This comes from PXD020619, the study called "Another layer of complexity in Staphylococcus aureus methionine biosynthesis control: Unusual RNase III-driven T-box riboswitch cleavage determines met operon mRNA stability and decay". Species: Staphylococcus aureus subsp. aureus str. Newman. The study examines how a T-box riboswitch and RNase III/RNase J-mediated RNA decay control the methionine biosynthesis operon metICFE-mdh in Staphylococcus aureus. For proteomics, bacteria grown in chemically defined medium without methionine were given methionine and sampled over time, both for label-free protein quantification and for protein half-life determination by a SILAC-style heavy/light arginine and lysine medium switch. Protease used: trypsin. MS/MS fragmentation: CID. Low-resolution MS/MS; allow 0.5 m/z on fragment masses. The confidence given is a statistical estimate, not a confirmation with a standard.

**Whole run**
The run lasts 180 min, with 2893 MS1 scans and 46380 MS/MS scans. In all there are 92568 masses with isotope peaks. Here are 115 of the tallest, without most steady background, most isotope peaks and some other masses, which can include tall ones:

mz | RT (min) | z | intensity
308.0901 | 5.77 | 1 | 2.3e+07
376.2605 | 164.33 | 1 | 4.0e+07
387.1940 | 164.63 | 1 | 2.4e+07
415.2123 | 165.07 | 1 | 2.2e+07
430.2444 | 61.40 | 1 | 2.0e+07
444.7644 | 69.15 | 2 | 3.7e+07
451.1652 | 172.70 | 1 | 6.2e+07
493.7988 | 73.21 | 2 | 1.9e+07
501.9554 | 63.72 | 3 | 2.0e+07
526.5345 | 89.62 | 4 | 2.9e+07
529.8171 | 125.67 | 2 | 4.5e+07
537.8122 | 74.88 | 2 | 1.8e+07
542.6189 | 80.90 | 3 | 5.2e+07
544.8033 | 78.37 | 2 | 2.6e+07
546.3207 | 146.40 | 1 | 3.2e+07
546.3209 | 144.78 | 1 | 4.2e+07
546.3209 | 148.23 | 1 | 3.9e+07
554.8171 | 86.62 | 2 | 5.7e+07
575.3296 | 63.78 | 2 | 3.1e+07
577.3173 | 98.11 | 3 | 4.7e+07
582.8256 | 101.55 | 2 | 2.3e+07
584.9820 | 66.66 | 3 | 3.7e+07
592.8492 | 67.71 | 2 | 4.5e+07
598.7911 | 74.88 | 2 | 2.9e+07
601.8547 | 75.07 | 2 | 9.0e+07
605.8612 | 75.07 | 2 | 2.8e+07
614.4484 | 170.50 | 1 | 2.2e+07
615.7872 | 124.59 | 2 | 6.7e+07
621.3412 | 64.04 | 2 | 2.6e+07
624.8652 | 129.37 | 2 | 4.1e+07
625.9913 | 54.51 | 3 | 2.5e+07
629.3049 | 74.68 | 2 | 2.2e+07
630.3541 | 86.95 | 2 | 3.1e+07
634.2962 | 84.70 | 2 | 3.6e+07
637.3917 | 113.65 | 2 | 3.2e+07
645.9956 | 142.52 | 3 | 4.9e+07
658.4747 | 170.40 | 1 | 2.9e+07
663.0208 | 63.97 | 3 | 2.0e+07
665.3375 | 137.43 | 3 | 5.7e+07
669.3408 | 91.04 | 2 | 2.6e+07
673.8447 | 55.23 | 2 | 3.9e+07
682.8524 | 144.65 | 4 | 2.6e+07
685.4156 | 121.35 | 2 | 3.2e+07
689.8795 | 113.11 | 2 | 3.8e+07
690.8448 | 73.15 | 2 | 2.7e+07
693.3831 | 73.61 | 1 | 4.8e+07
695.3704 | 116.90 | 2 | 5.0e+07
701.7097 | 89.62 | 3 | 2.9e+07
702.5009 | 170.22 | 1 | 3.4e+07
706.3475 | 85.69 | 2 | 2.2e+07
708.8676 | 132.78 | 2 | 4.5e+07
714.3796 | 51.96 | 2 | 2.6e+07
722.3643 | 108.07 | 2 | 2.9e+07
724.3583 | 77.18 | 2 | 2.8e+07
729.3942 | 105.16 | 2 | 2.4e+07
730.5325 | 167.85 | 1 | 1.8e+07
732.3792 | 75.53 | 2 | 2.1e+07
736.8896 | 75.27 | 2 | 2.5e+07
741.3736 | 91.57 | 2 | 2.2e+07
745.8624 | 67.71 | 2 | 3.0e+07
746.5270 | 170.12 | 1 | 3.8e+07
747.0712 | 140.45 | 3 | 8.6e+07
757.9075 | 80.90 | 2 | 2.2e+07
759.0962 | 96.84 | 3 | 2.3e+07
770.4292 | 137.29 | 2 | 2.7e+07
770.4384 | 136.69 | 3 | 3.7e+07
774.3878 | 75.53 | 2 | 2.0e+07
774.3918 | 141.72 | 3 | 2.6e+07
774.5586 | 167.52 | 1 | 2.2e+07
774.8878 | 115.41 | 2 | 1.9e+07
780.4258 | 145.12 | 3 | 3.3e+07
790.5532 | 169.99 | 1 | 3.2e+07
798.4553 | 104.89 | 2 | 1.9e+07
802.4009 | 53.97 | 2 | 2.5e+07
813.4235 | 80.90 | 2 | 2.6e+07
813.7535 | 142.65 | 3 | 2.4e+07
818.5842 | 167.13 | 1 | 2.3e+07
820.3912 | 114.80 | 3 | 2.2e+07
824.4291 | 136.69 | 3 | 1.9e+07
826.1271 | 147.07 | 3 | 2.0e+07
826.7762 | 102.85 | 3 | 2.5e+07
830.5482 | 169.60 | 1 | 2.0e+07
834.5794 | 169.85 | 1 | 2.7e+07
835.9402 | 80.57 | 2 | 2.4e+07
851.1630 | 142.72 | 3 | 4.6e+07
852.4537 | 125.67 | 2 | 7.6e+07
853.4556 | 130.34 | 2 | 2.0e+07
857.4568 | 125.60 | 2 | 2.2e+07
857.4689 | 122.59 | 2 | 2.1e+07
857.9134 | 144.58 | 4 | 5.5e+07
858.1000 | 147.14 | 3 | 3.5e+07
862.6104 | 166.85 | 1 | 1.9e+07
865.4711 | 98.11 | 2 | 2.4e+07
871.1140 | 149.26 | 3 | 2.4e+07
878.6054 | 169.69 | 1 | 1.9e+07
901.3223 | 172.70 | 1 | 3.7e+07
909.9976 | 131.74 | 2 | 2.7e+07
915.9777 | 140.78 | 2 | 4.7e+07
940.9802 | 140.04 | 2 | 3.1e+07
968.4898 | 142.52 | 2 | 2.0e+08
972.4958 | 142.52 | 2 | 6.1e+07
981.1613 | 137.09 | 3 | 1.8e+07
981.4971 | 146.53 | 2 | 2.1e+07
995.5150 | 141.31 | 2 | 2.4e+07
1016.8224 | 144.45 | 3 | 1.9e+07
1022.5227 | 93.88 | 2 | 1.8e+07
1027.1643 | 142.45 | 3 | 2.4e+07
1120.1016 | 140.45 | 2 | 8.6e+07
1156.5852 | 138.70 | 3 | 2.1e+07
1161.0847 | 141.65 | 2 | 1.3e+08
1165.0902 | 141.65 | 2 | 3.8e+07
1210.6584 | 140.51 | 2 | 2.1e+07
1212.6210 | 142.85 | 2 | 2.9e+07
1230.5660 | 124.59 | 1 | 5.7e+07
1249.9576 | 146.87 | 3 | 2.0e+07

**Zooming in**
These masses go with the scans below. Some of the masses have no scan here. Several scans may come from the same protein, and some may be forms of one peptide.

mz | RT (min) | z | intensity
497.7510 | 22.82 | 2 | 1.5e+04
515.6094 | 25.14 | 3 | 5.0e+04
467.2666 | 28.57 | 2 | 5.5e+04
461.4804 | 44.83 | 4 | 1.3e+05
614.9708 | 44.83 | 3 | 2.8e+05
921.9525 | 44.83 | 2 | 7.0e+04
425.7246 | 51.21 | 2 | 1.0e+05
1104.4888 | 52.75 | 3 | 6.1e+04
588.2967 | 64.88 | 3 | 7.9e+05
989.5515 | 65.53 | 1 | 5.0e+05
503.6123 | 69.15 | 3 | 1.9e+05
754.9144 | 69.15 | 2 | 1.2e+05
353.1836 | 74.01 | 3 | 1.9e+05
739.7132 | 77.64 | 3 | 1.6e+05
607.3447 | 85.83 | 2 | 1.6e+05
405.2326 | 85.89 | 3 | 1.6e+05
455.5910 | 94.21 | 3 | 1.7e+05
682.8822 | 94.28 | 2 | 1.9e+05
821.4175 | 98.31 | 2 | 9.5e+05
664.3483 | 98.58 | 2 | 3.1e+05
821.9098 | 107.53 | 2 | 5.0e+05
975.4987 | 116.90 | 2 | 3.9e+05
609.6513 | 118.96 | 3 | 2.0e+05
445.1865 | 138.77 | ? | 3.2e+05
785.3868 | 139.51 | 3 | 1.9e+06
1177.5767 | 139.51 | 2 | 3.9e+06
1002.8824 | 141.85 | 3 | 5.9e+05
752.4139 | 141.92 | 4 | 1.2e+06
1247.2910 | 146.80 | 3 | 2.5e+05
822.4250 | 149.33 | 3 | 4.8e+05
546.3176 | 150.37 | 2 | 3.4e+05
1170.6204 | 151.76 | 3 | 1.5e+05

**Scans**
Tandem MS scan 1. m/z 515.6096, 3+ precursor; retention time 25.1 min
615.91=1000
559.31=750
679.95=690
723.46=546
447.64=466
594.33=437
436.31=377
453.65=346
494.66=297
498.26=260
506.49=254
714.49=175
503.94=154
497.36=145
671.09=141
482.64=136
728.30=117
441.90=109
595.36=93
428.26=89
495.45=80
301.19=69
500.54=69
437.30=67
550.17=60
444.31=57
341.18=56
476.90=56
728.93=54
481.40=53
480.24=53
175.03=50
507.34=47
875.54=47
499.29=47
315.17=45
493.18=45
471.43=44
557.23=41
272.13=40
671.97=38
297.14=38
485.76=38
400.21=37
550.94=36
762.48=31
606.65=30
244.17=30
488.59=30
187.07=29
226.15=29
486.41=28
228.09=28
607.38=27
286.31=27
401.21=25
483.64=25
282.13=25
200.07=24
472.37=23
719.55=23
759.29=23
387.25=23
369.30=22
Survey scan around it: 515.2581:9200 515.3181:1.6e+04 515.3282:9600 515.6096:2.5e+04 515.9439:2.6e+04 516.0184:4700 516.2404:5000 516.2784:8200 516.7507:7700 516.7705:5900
What each peak is:
187.07: b2
282.13: y2
315.17: b3
428.26: b4
444.31: y9^2+
453.65: y13^3+
482.64: y14^3+
494.66: y10^2+
557.23: b5
559.31: y11^2+
615.91: y12^2+
671.09: y13-H2O^2+
679.95: y13^2+
714.49: y14-H2O^2+
723.46: y14^2+
Sequences that fit:
- VSQLETNSGGPGK(+8)PR(+10) (prob. 0.99)
From: Glycosyl transferase group 2 family protein (NWMN_0192, A0A0H3KA99)

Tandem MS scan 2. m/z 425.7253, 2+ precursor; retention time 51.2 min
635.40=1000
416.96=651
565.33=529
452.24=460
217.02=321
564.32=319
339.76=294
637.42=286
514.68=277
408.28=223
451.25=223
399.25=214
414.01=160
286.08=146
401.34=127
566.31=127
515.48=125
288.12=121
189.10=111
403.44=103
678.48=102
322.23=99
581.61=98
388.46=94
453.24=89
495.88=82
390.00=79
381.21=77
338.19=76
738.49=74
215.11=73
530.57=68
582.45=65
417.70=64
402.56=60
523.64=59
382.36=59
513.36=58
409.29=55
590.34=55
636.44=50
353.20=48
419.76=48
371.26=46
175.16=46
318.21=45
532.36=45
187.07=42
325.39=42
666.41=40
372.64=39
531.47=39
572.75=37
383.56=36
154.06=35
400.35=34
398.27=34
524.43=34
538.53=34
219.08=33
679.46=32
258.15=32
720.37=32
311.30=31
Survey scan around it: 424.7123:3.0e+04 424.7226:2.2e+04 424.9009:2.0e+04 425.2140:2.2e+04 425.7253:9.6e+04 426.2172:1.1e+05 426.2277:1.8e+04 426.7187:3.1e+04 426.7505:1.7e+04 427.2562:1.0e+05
What each peak is:
175.16: y1
258.15: a3
286.08: b3
338.19: y2
339.76: y5^2+
371.26: a4
381.21: b4-H2O
399.25: b4
400.35: b4 M+1
416.96: precursor-H2O^2+
452.24: y3
453.24: y3 M+1
513.36: b5
565.33: y4
566.31: y4 M+1
678.48: y5
679.46: y5 M+1
Sequences that fit:
- GDIINYR (prob. 0.98)
From: Cmp binding factor 1 (NWMN_1734, A0A0H3KHB0)

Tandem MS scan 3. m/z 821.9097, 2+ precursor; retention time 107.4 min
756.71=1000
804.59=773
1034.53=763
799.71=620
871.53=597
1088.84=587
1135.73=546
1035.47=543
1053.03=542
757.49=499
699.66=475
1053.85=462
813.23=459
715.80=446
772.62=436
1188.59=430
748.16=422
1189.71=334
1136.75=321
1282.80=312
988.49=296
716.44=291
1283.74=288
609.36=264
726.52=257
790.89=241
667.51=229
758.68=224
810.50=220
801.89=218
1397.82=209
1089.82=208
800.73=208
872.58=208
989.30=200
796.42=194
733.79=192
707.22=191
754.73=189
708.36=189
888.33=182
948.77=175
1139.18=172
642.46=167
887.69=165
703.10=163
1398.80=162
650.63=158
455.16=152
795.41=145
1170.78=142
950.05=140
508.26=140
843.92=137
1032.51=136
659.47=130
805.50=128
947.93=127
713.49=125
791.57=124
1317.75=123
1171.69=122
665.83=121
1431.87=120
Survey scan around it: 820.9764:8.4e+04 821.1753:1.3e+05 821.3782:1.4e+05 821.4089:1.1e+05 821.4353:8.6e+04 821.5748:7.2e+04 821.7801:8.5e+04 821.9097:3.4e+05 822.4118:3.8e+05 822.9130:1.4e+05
What each peak is:
455.16: b4
508.26: y4
609.36: y5
667.51: b6
699.66: b12^2+
715.80: y12^2+
756.71: b13^2+ or y13-H2O^2+
772.62: y6
813.23: precursor-H2O^2+
871.53: b8
872.58: b8 M+1
1034.53: b9
1035.47: b9 M+1
1135.73: b10
1136.75: b10 M+1
1188.59: y10
1189.71: y10 M+1
1282.80: b11
1283.74: b11 M+1
1397.82: b12
1398.80: b12 M+1
Sequences that fit:
- LVNKPN(deam)GFYTFDNL (prob. 0.95)
From: 4-hydroxy-tetrahydrodipicolinate reductase (dapB, A6QGU7)

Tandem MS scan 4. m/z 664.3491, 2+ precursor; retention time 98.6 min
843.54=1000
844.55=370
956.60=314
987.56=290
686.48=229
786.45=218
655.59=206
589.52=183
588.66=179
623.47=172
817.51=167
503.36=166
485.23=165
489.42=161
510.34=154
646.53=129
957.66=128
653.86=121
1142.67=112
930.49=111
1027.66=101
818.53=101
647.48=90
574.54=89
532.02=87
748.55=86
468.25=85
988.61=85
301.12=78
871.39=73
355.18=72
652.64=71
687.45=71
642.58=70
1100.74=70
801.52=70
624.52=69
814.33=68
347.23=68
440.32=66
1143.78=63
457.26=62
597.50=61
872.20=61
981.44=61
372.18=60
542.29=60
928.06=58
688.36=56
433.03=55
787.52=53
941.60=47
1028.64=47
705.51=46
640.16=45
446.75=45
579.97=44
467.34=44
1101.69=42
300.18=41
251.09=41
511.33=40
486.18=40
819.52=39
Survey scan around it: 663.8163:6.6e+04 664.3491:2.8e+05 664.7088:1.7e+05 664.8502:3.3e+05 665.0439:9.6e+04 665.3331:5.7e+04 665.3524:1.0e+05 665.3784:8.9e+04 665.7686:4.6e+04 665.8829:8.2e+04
What each peak is:
301.12: b3
347.23: y3
355.18: b4-NH3
372.18: b4
457.26: a5
467.34: b5-H2O
468.25: b5-NH3
485.23: b5
486.18: b5 M+1
510.34: y4
511.33: y4 M+1
542.29: b6
623.47: y5
624.52: y5 M+1
655.59: precursor-H2O^2+
705.51: b7
786.45: y6
787.52: y6 M+1
801.52: b8-NH3
843.54: y7
844.55: y7 M+1
956.60: y8
957.66: y8 M+1
981.44: b9
1027.66: y9
1028.64: y9 M+1
1142.67: y10
1143.78: y10 M+1
Sequences that fit:
- ANDALGYIYSIK (prob. 0.99)
From: Riboflavin biosynthesis protein (ribF, A0A0H3K8A3)

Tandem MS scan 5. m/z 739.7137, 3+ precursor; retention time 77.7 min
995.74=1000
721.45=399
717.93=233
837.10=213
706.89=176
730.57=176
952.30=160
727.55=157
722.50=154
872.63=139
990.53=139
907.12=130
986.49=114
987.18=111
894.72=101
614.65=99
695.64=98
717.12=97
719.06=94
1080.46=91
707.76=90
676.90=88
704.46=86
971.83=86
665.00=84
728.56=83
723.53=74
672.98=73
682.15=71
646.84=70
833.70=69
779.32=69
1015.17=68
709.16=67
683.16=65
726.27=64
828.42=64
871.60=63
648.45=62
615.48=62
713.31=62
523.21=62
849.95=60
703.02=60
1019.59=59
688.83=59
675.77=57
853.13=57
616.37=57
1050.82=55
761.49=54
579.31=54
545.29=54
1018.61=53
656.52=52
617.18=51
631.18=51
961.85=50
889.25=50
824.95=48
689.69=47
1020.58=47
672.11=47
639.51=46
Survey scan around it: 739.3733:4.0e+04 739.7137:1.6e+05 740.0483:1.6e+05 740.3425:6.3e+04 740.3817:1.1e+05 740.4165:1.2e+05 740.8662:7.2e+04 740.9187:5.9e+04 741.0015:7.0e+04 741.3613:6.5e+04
What each peak is:
545.29: b5
614.65: b11^2+
665.00: b12^2+ or y11-H2O^2+
706.89: y18^3+
761.49: y6
837.10: y14^2+
894.72: y15^2+
907.12: b16^2+
952.30: y16^2+
971.83: b17^2+
986.49: b9
990.53: y8
995.74: y17^2+
Sequences that fit:
- VKSDDQVVDKLTQLQDEEK (prob. 0.99)
From: Alanine--tRNA ligase (alaS, A6QHF9)

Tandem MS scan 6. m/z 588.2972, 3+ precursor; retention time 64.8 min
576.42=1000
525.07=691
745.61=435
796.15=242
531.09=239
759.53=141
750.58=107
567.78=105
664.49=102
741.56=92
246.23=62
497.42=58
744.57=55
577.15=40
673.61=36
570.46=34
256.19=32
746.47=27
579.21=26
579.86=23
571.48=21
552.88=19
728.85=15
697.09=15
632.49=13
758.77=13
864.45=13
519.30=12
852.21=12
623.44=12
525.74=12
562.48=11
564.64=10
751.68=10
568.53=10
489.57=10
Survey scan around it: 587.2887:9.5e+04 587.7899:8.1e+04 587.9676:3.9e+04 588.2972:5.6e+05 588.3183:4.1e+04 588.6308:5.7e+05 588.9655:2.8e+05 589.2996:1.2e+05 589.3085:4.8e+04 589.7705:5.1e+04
What each peak is:
256.19: b3-H2O
497.42: y12^3+
525.07: y13-H2O^3+
531.09: y13^3+
664.49: y6-H2O
745.61: y12^2+
750.58: b13-H2O^2+
759.53: b13^2+
796.15: y13^2+
Sequences that fit:
- ATTPYQQYQHIADVK (prob. 0.90)
From: 4-hydroxy-tetrahydrodipicolinate reductase (dapB, A6QGU7)

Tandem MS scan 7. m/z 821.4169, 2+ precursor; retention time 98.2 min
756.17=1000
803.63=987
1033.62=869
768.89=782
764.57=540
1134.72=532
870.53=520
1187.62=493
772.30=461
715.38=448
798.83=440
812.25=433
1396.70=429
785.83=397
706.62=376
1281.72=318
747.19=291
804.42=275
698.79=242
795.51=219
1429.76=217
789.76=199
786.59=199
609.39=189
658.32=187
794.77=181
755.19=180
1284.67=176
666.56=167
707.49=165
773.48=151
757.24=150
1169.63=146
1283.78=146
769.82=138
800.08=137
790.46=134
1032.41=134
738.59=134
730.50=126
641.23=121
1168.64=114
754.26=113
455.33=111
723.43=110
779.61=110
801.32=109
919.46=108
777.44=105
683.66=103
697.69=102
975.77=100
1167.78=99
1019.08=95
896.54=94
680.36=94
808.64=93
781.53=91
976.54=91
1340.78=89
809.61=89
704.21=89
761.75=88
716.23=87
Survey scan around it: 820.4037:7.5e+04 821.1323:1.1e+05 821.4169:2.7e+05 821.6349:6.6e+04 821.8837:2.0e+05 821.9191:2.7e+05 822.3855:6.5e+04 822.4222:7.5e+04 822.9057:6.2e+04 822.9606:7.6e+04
Against scan 3, the neutral mass is about 0.99 Da lighter. Shared peaks include that scan's b4, y5, y6 and y12^2+.
What each peak is:
455.33: b4
609.39: y5
666.56: b6
715.38: y12^2+
723.43: b7
756.17: b13^2+ or y13-H2O^2+
772.30: y6
773.48: y6 M+1
812.25: precursor-H2O^2+
870.53: b8
919.46: y7
976.54: y8
1033.62: b9
1134.72: b10
1169.63: y10-H2O
1187.62: y10
1281.72: b11
1396.70: b12
1429.76: y12
Sequences that fit:
- LVNKPNGFYTFDNL (prob. 0.99)
From: 4-hydroxy-tetrahydrodipicolinate reductase (dapB, A6QGU7)

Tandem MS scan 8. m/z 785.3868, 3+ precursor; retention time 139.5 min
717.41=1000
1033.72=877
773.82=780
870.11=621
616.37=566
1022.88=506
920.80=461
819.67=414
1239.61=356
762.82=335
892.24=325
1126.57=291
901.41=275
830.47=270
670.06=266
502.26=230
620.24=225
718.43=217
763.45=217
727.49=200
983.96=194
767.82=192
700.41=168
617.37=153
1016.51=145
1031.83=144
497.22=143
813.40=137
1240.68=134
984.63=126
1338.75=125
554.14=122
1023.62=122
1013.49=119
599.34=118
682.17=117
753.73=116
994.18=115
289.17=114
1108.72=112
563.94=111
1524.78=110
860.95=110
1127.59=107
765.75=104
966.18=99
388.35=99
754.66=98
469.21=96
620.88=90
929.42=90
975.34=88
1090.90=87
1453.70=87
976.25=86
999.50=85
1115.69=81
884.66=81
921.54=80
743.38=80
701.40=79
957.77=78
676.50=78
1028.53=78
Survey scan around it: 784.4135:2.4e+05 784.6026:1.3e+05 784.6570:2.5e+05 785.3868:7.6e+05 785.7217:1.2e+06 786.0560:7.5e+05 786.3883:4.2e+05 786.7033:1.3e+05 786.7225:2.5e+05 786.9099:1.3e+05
What each peak is:
289.17: y2
388.35: y3
469.21: a4
497.22: b4
502.26: y4
554.14: b5
563.94: b11^2+
599.34: y5-NH3
616.37: y5
617.37: y5 M+1
620.24: b12^2+
670.06: b13^2+
700.41: y6-NH3
701.40: y6-NH3 M+1
717.41: y6
718.43: y6 M+1
727.49: b14^2+
762.82: b15^2+
813.40: y7-NH3
819.67: b16^2+
830.47: y7
860.95: b17-H2O^2+
870.11: b17^2+
901.41: y8 or y17^2+
929.42: y18^2+
983.96: b19^2+
994.18: y19-H2O^2+
999.50: y9-NH3
1013.49: b10
1016.51: y9
1031.83: y20^2+
1033.72: b20^2+
1115.69: y10
1126.57: b11
1127.59: b11 M+1
1239.61: b12
1240.68: b12 M+1
1338.75: b13
1453.70: b14
1524.78: b15
Sequences that fit:
- YEGFGPSGSMLIVDALTNNVNR (prob. 0.99)
From: Probable transcriptional regulatory protein NWMN_0638 (NWMN_0638, A6QEX8)

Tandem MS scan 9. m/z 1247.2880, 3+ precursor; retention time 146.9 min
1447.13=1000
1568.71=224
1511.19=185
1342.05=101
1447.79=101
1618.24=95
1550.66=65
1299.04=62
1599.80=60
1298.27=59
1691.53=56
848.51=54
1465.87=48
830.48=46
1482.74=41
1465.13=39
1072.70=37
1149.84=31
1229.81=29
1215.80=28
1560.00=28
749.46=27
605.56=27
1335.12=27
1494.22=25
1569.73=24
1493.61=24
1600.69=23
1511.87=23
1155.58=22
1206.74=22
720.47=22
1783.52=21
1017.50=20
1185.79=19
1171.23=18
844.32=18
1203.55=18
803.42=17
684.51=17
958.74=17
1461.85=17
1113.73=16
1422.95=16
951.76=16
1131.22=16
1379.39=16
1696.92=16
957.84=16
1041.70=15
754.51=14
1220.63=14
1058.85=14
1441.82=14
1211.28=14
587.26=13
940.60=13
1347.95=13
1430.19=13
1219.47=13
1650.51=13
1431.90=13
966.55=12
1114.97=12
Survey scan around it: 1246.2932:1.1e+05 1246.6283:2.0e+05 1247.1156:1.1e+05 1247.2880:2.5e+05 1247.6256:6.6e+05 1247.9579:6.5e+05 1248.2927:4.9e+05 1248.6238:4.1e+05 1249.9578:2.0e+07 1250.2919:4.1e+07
What each peak is:
605.56: b5
720.47: b6
749.46: a7
830.48: b8-H2O
848.51: b8
1072.70: y9
1149.84: y19^2+
1298.27: y22^2+
1335.12: b24^2+
1342.05: y23^2+
1447.13: y25^2+
1482.74: y26^2+
1511.19: y27^2+
1568.71: y28^2+
1618.24: y29^2+
1691.53: y30^2+
1783.52: b32^2+
Sequences that fit:
- TEQFVDGAPLSPAEIQEEISHYLLDIENANLQR (prob. 0.99)
From: Cmp binding factor 1 (NWMN_1734, A0A0H3KHB0)

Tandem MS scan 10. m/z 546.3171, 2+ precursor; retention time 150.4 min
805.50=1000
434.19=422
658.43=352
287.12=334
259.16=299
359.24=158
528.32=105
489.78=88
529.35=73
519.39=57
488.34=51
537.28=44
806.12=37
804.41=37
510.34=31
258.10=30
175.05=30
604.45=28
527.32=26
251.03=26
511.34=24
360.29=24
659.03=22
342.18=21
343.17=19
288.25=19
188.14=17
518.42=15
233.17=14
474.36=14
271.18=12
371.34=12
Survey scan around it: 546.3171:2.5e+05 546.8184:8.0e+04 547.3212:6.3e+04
What each peak is:
175.05: y1
259.16: a2
287.12: b2
342.18: y3-NH3
359.24: y3
360.29: y3 M+1
434.19: b3
488.34: y4
519.39: a4
527.32: y5-H2O
528.32: y5-NH3
537.28: precursor-H2O^2+
604.45: b5
658.43: y6
804.41: b7
805.50: y7
Sequences that fit:
- (+26)-LFFIGEAIR (prob. 0.80)
From: Carbamoyl phosphate synthase large chain (carB, A6QGA4), if the peptide is right

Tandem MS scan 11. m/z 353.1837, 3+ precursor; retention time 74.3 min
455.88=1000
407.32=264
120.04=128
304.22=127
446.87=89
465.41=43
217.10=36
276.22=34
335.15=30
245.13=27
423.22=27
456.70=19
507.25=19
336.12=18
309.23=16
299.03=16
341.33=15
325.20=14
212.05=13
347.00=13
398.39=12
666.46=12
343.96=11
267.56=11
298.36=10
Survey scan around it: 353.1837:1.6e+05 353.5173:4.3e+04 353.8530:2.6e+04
What each peak is:
120.04: Imm-F
245.13: b2
304.22: y7^3+
407.32: y6^2+
423.22: y3
446.87: y7-H2O^2+
455.88: y7^2+
507.25: b4
Sequences that fit:
- FPFDKFEK (prob. 0.99)
From: Carbamoyl phosphate synthase large chain (carB, A6QGA4)

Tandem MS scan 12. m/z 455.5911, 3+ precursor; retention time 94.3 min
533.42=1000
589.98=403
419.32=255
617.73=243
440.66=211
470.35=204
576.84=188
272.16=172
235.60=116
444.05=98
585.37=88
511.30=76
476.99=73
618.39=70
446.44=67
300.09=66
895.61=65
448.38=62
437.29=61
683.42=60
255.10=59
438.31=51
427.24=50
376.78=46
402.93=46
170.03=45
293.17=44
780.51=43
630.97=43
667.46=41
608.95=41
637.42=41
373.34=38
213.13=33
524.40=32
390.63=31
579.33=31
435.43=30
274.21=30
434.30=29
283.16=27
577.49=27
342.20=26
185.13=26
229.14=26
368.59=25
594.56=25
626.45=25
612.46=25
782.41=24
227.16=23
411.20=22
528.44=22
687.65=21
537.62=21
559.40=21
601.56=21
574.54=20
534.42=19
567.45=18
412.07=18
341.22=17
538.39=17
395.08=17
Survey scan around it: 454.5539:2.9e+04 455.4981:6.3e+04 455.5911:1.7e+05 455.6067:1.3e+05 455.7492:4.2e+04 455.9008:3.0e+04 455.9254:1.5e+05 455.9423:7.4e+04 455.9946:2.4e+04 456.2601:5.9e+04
What each peak is:
272.16: a2
300.09: b2
419.32: y7^2+
533.42: y9^2+
559.40: b9^2+
589.98: y10^2+
637.42: y5
Sequences that fit:
- WIIDTVNKFTK (prob. 0.99)
From: Delta-hemolysin (hld, P0C1V1)

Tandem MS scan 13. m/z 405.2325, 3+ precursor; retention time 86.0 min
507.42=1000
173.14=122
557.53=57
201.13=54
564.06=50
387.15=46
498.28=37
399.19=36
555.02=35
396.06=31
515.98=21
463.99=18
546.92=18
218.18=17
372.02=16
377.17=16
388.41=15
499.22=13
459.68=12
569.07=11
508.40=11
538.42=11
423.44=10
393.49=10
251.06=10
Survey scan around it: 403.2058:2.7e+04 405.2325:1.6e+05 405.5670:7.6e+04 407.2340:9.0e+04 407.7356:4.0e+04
What each peak is:
173.14: a2
201.13: b2
507.42: y8^2+
555.02: y9-H2O^2+
564.06: y9^2+
Sequences that fit:
- SLSFIKDYIK (prob. 0.99)
From: Alanine--tRNA ligase (alaS, A6QHF9)

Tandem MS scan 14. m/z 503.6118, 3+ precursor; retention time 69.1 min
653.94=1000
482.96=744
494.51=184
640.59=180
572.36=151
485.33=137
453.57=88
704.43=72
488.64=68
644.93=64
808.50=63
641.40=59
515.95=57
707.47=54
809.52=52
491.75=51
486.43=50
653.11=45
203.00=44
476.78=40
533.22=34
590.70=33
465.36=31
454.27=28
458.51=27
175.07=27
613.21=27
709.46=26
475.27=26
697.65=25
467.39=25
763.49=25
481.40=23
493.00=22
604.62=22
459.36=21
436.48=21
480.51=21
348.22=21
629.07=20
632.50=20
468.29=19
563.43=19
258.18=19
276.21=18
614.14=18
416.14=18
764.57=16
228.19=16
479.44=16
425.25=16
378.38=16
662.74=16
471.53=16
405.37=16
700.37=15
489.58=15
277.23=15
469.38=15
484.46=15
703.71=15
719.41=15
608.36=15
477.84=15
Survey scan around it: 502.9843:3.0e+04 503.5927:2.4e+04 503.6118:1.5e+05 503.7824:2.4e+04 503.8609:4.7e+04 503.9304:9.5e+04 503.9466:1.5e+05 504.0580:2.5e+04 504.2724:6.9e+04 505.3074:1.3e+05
What each peak is:
175.07: a2
203.00: b2
348.22: b3-H2O
465.36: y8^2+
515.95: y9^2+
572.36: y10^2+
653.94: y11^2+
704.43: y12^2+
Sequences that fit:
- TTYLTPLSDKIEK (prob. 0.99)
From: Riboflavin biosynthesis protein (ribF, A0A0H3K8A3)

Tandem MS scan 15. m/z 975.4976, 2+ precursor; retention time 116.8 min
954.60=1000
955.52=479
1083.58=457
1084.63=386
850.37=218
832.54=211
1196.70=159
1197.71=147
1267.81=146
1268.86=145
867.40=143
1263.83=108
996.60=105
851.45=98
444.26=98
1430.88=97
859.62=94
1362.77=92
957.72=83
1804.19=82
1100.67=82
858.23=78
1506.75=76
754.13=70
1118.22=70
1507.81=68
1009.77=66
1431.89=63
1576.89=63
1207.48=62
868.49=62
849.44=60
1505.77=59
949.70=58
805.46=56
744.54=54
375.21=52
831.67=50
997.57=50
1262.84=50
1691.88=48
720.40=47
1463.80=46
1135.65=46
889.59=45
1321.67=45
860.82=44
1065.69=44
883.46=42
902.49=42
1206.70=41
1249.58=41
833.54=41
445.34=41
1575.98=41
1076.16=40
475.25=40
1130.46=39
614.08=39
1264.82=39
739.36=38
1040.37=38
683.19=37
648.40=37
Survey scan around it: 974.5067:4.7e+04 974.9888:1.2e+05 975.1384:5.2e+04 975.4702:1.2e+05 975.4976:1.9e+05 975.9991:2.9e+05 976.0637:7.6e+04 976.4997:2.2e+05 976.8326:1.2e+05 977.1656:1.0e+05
What each peak is:
375.21: y3
683.19: b5
849.44: b7-H2O
850.37: b7-NH3
851.45: b7-NH3 M+1
867.40: b7
868.49: b7 M+1
954.60: y8
955.52: y8 M+1
996.60: b8
997.57: b8 M+1
1065.69: y9-H2O
1083.58: y9
1084.63: y9 M+1
1196.70: y10
1197.71: y10 M+1
1267.81: y11
1268.86: y11 M+1
1321.67: a11
1430.88: y12
1431.89: y12 M+1
1575.98: b13
1804.19: b15
Sequences that fit:
- FNEEYALEPQQLIDIK (prob. 0.90)
From: 5'-3' exonuclease (NWMN_1350, A0A0H3K8J5)

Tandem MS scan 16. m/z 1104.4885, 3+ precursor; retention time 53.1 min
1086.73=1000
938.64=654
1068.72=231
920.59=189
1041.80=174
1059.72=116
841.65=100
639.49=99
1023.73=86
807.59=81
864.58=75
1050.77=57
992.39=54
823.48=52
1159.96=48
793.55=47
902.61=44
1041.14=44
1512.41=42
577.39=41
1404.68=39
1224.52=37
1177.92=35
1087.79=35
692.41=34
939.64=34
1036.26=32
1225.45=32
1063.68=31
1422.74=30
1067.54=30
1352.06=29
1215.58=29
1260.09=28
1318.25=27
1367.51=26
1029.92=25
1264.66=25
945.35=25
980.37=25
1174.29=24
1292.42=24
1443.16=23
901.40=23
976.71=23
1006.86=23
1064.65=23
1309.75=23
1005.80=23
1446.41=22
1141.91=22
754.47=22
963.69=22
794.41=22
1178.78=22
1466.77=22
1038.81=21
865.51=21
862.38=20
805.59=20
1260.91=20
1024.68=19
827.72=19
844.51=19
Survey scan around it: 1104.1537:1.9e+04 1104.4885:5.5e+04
What each peak is: nothing assigned
Sequences that fit: not identified

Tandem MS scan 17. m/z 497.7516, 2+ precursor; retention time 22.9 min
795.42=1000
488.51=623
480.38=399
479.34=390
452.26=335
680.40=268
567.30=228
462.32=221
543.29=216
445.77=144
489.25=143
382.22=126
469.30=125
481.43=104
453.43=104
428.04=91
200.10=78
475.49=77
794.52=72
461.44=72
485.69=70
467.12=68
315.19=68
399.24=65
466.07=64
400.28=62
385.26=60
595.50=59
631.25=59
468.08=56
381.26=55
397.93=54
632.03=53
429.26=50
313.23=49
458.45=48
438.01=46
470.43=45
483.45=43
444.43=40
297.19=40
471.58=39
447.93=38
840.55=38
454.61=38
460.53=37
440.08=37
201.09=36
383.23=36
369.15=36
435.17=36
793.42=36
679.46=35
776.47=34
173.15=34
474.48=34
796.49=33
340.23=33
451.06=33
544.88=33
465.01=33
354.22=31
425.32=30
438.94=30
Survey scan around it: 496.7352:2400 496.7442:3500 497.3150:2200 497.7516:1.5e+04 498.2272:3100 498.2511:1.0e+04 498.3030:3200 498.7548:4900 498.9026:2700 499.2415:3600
What each peak is:
200.10: b2
297.19: b3-H2O
315.19: b3
452.26: y3
453.43: y3 M+1
462.32: y7^2+
488.51: precursor-H2O^2+
543.29: b5
567.30: y4
680.40: y5
795.42: y6
796.49: y6 M+1
Sequences that fit:
- AKDIDNYR (prob. 0.99)
From: Glycosyl transferase group 2 family protein (NWMN_0192, A0A0H3KA99)

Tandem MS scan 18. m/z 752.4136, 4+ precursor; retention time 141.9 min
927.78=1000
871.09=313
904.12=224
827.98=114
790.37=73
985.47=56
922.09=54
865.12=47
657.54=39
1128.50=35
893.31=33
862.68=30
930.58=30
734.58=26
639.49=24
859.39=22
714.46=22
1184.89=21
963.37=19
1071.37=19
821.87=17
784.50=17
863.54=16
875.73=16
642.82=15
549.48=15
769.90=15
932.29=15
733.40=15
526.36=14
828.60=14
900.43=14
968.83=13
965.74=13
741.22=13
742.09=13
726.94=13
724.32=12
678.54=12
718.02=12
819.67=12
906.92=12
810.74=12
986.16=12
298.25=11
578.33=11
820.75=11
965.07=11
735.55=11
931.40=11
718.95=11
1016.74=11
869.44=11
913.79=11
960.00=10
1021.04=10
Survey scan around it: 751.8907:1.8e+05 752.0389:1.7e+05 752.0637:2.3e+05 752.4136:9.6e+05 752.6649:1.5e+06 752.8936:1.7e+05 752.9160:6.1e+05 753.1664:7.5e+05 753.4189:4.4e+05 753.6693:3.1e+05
What each peak is:
639.49: b6
714.46: y18^3+
734.58: b7-H2O
735.55: b7-H2O M+1
790.37: y20^3+
827.98: y21^3+
862.68: y7
863.54: y7 M+1
871.09: y22^3+
904.12: y23^3+
927.78: y24^3+
1128.50: y19^2+
1184.89: y20^2+
Sequences that fit:
- LIAVEILNTDLEEAHKNQILAEFLNR (prob. 0.99)
From: Glycosyl transferase group 2 family protein (NWMN_0192, A0A0H3KA99)

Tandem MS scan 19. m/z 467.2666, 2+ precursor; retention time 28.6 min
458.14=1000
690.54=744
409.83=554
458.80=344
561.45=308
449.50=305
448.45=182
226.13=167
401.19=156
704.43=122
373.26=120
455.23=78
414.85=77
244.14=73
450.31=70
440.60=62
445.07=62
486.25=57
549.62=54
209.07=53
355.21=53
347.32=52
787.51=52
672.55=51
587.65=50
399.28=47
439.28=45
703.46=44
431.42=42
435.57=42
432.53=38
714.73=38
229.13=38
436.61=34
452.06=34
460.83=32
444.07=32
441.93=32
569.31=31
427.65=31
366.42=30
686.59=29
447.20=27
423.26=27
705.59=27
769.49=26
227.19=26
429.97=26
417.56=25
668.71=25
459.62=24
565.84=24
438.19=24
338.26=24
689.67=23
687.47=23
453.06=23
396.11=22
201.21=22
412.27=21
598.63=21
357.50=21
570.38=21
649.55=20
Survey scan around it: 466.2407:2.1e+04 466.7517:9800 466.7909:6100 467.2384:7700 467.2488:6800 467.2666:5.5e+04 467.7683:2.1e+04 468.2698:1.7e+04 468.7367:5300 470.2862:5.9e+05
What each peak is:
226.13: b2-H2O
244.14: b2
347.32: y3
355.21: b3-H2O
373.26: b3
409.83: y7^2+
448.45: y4
458.14: precursor-H2O^2+
486.25: b4
561.45: y5
569.31: b5-H2O
672.55: y6-H2O
690.54: y6
769.49: b7-H2O
787.51: b7
Sequences that fit:
- DKEITSLK (prob. 0.99)
From: Alanine--tRNA ligase (alaS, A6QHF9)

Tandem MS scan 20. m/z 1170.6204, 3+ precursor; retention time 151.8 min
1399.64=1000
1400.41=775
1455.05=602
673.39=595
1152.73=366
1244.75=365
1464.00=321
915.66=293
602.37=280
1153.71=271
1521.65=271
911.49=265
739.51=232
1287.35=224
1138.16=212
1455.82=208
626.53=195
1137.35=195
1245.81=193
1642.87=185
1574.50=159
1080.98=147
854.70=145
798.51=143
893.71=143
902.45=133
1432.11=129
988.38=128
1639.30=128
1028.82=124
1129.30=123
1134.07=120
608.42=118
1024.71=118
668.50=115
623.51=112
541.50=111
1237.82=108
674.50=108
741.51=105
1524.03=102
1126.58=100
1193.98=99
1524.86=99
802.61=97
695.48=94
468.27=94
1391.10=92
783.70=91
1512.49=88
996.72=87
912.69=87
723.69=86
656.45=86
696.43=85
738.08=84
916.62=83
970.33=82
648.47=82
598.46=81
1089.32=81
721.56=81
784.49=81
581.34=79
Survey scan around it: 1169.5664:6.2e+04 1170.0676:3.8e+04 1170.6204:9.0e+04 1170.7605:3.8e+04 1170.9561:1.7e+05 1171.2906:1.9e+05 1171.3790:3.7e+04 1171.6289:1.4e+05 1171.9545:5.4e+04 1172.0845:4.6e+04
What each peak is:
648.47: y6
854.70: b15^2+
902.45: y16^2+
988.38: y18^2+
1134.07: b20^2+
1137.35: y21^2+
1193.98: y22^2+
1237.82: b10 or b22-H2O^2+
1244.75: y11
1245.81: y11 M+1
1399.64: y25^2+
1432.11: b25^2+
1524.03: b27^2+
1639.30: b29^2+
Sequences that fit:
- VKLEDQPQWINALGDFIQAVPERVDALVMSK (prob. 0.45)
- VKLEDQPQWLNALGDFIQAVPERVDALVMSK (prob. 0.45)
The I/L forms fit the peaks equally well.
From: Glycosyl transferase group 2 family protein (NWMN_0192, A0A0H3KA99)

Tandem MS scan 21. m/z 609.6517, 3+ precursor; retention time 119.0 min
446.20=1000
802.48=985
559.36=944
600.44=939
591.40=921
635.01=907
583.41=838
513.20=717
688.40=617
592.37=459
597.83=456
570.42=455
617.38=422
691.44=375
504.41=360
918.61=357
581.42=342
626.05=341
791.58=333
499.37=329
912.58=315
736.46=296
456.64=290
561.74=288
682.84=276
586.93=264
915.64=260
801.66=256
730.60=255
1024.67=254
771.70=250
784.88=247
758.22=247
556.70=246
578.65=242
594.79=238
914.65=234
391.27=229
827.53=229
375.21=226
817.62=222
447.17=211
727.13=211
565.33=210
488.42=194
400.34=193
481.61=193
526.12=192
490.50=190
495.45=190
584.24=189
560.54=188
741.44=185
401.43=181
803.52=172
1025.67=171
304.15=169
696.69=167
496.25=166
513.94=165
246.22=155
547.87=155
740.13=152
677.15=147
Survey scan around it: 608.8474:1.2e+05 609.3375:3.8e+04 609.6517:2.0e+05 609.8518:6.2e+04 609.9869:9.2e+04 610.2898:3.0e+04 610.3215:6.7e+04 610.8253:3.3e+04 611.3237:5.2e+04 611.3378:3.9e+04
What each peak is:
246.22: y2
375.21: y3
400.34: b7^2+
446.20: y4
447.17: y4 M+1
504.41: b9-H2O^2+
513.20: b9^2+
559.36: y5
560.54: y5 M+1
570.42: b10^2+
635.01: b11^2+
688.40: y6
691.44: b12^2+
727.13: b13^2+
791.58: b14^2+
802.48: y7
803.52: y7 M+1
912.58: b8
915.64: y8
Sequences that fit:
- GHDKVFDILNEIAEAR (prob. 0.99)
From: Riboflavin biosynthesis protein (ribF, A0A0H3K8A3)

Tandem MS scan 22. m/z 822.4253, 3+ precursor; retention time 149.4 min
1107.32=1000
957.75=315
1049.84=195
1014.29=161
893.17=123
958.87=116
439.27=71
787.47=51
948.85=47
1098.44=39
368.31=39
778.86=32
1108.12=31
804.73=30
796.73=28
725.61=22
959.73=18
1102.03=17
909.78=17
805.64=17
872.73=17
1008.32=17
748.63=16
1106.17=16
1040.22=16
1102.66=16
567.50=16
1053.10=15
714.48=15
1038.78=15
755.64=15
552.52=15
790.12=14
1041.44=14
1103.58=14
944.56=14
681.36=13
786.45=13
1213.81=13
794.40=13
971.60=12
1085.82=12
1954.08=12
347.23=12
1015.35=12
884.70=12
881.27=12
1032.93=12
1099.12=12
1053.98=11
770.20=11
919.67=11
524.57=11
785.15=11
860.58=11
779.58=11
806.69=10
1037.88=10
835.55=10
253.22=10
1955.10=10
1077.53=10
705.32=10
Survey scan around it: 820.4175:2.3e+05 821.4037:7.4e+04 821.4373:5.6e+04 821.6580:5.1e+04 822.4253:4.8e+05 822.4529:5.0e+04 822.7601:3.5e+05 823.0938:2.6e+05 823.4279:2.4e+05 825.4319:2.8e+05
What each peak is:
368.31: b3
439.27: b4
725.61: y6
796.73: b7
893.17: y15^2+
948.85: y16-H2O^2+
957.75: y16^2+
1014.29: y17^2+
1049.84: y18^2+
1098.44: y19-H2O^2+
1107.32: y19^2+
Sequences that fit:
- (+26)-LIDALEDLEDVQNVFHNVDLK (prob. 0.85)
From: Probable transcriptional regulatory protein NWMN_0638 (NWMN_0638, A6QEX8)

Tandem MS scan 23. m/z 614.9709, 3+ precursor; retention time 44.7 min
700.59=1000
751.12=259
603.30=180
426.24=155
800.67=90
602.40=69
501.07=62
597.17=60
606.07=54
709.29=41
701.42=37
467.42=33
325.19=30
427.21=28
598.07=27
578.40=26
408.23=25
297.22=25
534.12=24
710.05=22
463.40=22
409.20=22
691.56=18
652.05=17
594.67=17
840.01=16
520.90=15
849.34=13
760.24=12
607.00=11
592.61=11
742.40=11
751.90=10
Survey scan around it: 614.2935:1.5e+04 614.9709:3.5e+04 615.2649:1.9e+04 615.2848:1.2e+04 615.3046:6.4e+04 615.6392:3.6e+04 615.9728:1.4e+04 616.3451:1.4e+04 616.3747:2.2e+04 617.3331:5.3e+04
What each peak is:
325.19: b3-H2O
426.24: b4-H2O
463.40: y7^2+
467.42: y11^3+
501.07: y12^3+
534.12: y13^3+
602.40: y9^2+
700.59: y11^2+
751.12: y12^2+
800.67: y13^2+
Sequences that fit:
- ENVTPVYDRHELNEK (prob. 0.99)
From: 4-hydroxy-tetrahydrodipicolinate reductase (dapB, A6QGU7)

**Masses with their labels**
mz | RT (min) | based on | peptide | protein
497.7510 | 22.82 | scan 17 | AKDIDNYR | Glycosyl transferase group 2 family protein (A0A0H3KA99)
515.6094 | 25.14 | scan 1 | VSQLETNSGGPGK(+8)PR(+10) | Glycosyl transferase group 2 family protein (A0A0H3KA99)
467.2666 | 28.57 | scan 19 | DKEITSLK | alaS
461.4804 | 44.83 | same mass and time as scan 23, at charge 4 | ENVTPVYDRHELNEK | dapB
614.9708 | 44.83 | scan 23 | ENVTPVYDRHELNEK | dapB
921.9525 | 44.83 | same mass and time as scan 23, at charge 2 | ENVTPVYDRHELNEK | dapB
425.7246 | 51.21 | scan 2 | GDIINYR | Cmp binding factor 1 (A0A0H3KHB0)
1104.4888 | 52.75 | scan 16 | unlabelled | -
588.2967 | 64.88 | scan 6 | ATTPYQQYQHIADVK | dapB
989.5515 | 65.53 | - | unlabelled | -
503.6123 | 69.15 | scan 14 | TTYLTPLSDKIEK | ribF
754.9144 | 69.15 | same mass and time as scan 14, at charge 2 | TTYLTPLSDKIEK | ribF
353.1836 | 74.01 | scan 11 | FPFDKFEK | carB
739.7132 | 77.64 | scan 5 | VKSDDQVVDKLTQLQDEEK | alaS
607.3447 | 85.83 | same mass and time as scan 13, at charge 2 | SLSFIKDYIK | alaS
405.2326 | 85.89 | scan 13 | SLSFIKDYIK | alaS
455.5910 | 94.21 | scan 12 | WIIDTVNKFTK | hld
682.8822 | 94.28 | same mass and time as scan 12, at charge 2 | WIIDTVNKFTK | hld
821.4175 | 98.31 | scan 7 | LVNKPNGFYTFDNL | dapB
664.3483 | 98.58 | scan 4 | ANDALGYIYSIK | ribF
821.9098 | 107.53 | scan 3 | LVNKPN(deam)GFYTFDNL | dapB
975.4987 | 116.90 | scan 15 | FNEEYALEPQQLIDIK | 5'-3' exonuclease (A0A0H3K8J5)
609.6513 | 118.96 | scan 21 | GHDKVFDILNEIAEAR | ribF
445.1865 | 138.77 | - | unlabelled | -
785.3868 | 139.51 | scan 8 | YEGFGPSGSMLIVDALTNNVNR | NWMN_0638
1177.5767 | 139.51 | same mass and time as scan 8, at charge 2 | YEGFGPSGSMLIVDALTNNVNR | NWMN_0638
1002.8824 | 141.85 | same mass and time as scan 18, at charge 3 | LIAVEILNTDLEEAHKNQILAEFLNR | Glycosyl transferase group 2 family protein (A0A0H3KA99)
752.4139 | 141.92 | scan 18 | LIAVEILNTDLEEAHKNQILAEFLNR | Glycosyl transferase group 2 family protein (A0A0H3KA99)
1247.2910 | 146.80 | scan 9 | TEQFVDGAPLSPAEIQEEISHYLLDIENANLQR | Cmp binding factor 1 (A0A0H3KHB0)
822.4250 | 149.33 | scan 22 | (+26)-LIDALEDLEDVQNVFHNVDLK | NWMN_0638
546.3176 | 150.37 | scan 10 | (+26)-LFFIGEAIR (uncertain) | carB, if the peptide is right
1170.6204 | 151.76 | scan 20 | VKLEDQPQWINALGDFIQAVPERVDALVMSK (I or L uncertain) | Glycosyl transferase group 2 family protein (A0A0H3KA99)

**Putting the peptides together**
- Scans 1, 17, 18 and 20: 4 peptides of Glycosyl transferase group 2 family protein (NWMN_0192, A0A0H3KA99). These scans cover residues 61-75, 227-252, 266-296 and 306-313 of its 573 residues.
- Scans 2 and 9: 2 peptides of Cmp binding factor 1 (NWMN_1734, A0A0H3KHB0). These scans cover residues 70-76 and 97-129 of its 313 residues.
- Scans 3, 6, 7 and 23: 3 peptides of 4-hydroxy-tetrahydrodipicolinate reductase (dapB, A6QGU7). These scans cover residues 36-50, 159-173 and 227-240 of its 240 residues.
- Scans 4, 14 and 21: 3 peptides of Riboflavin biosynthesis protein (ribF, A0A0H3K8A3). These scans cover residues 33-48, 72-84 and 180-191 of its 323 residues.
- Scans 5, 13 and 19: 3 peptides of Alanine--tRNA ligase (alaS, A6QHF9). These scans cover residues 724-742, 752-759 and 865-874 of its 876 residues.
- Scans 8 and 22: 2 peptides of Probable transcriptional regulatory protein NWMN_0638 (NWMN_0638, A6QEX8). These scans cover residues 84-105 and 218-238 of its 238 residues.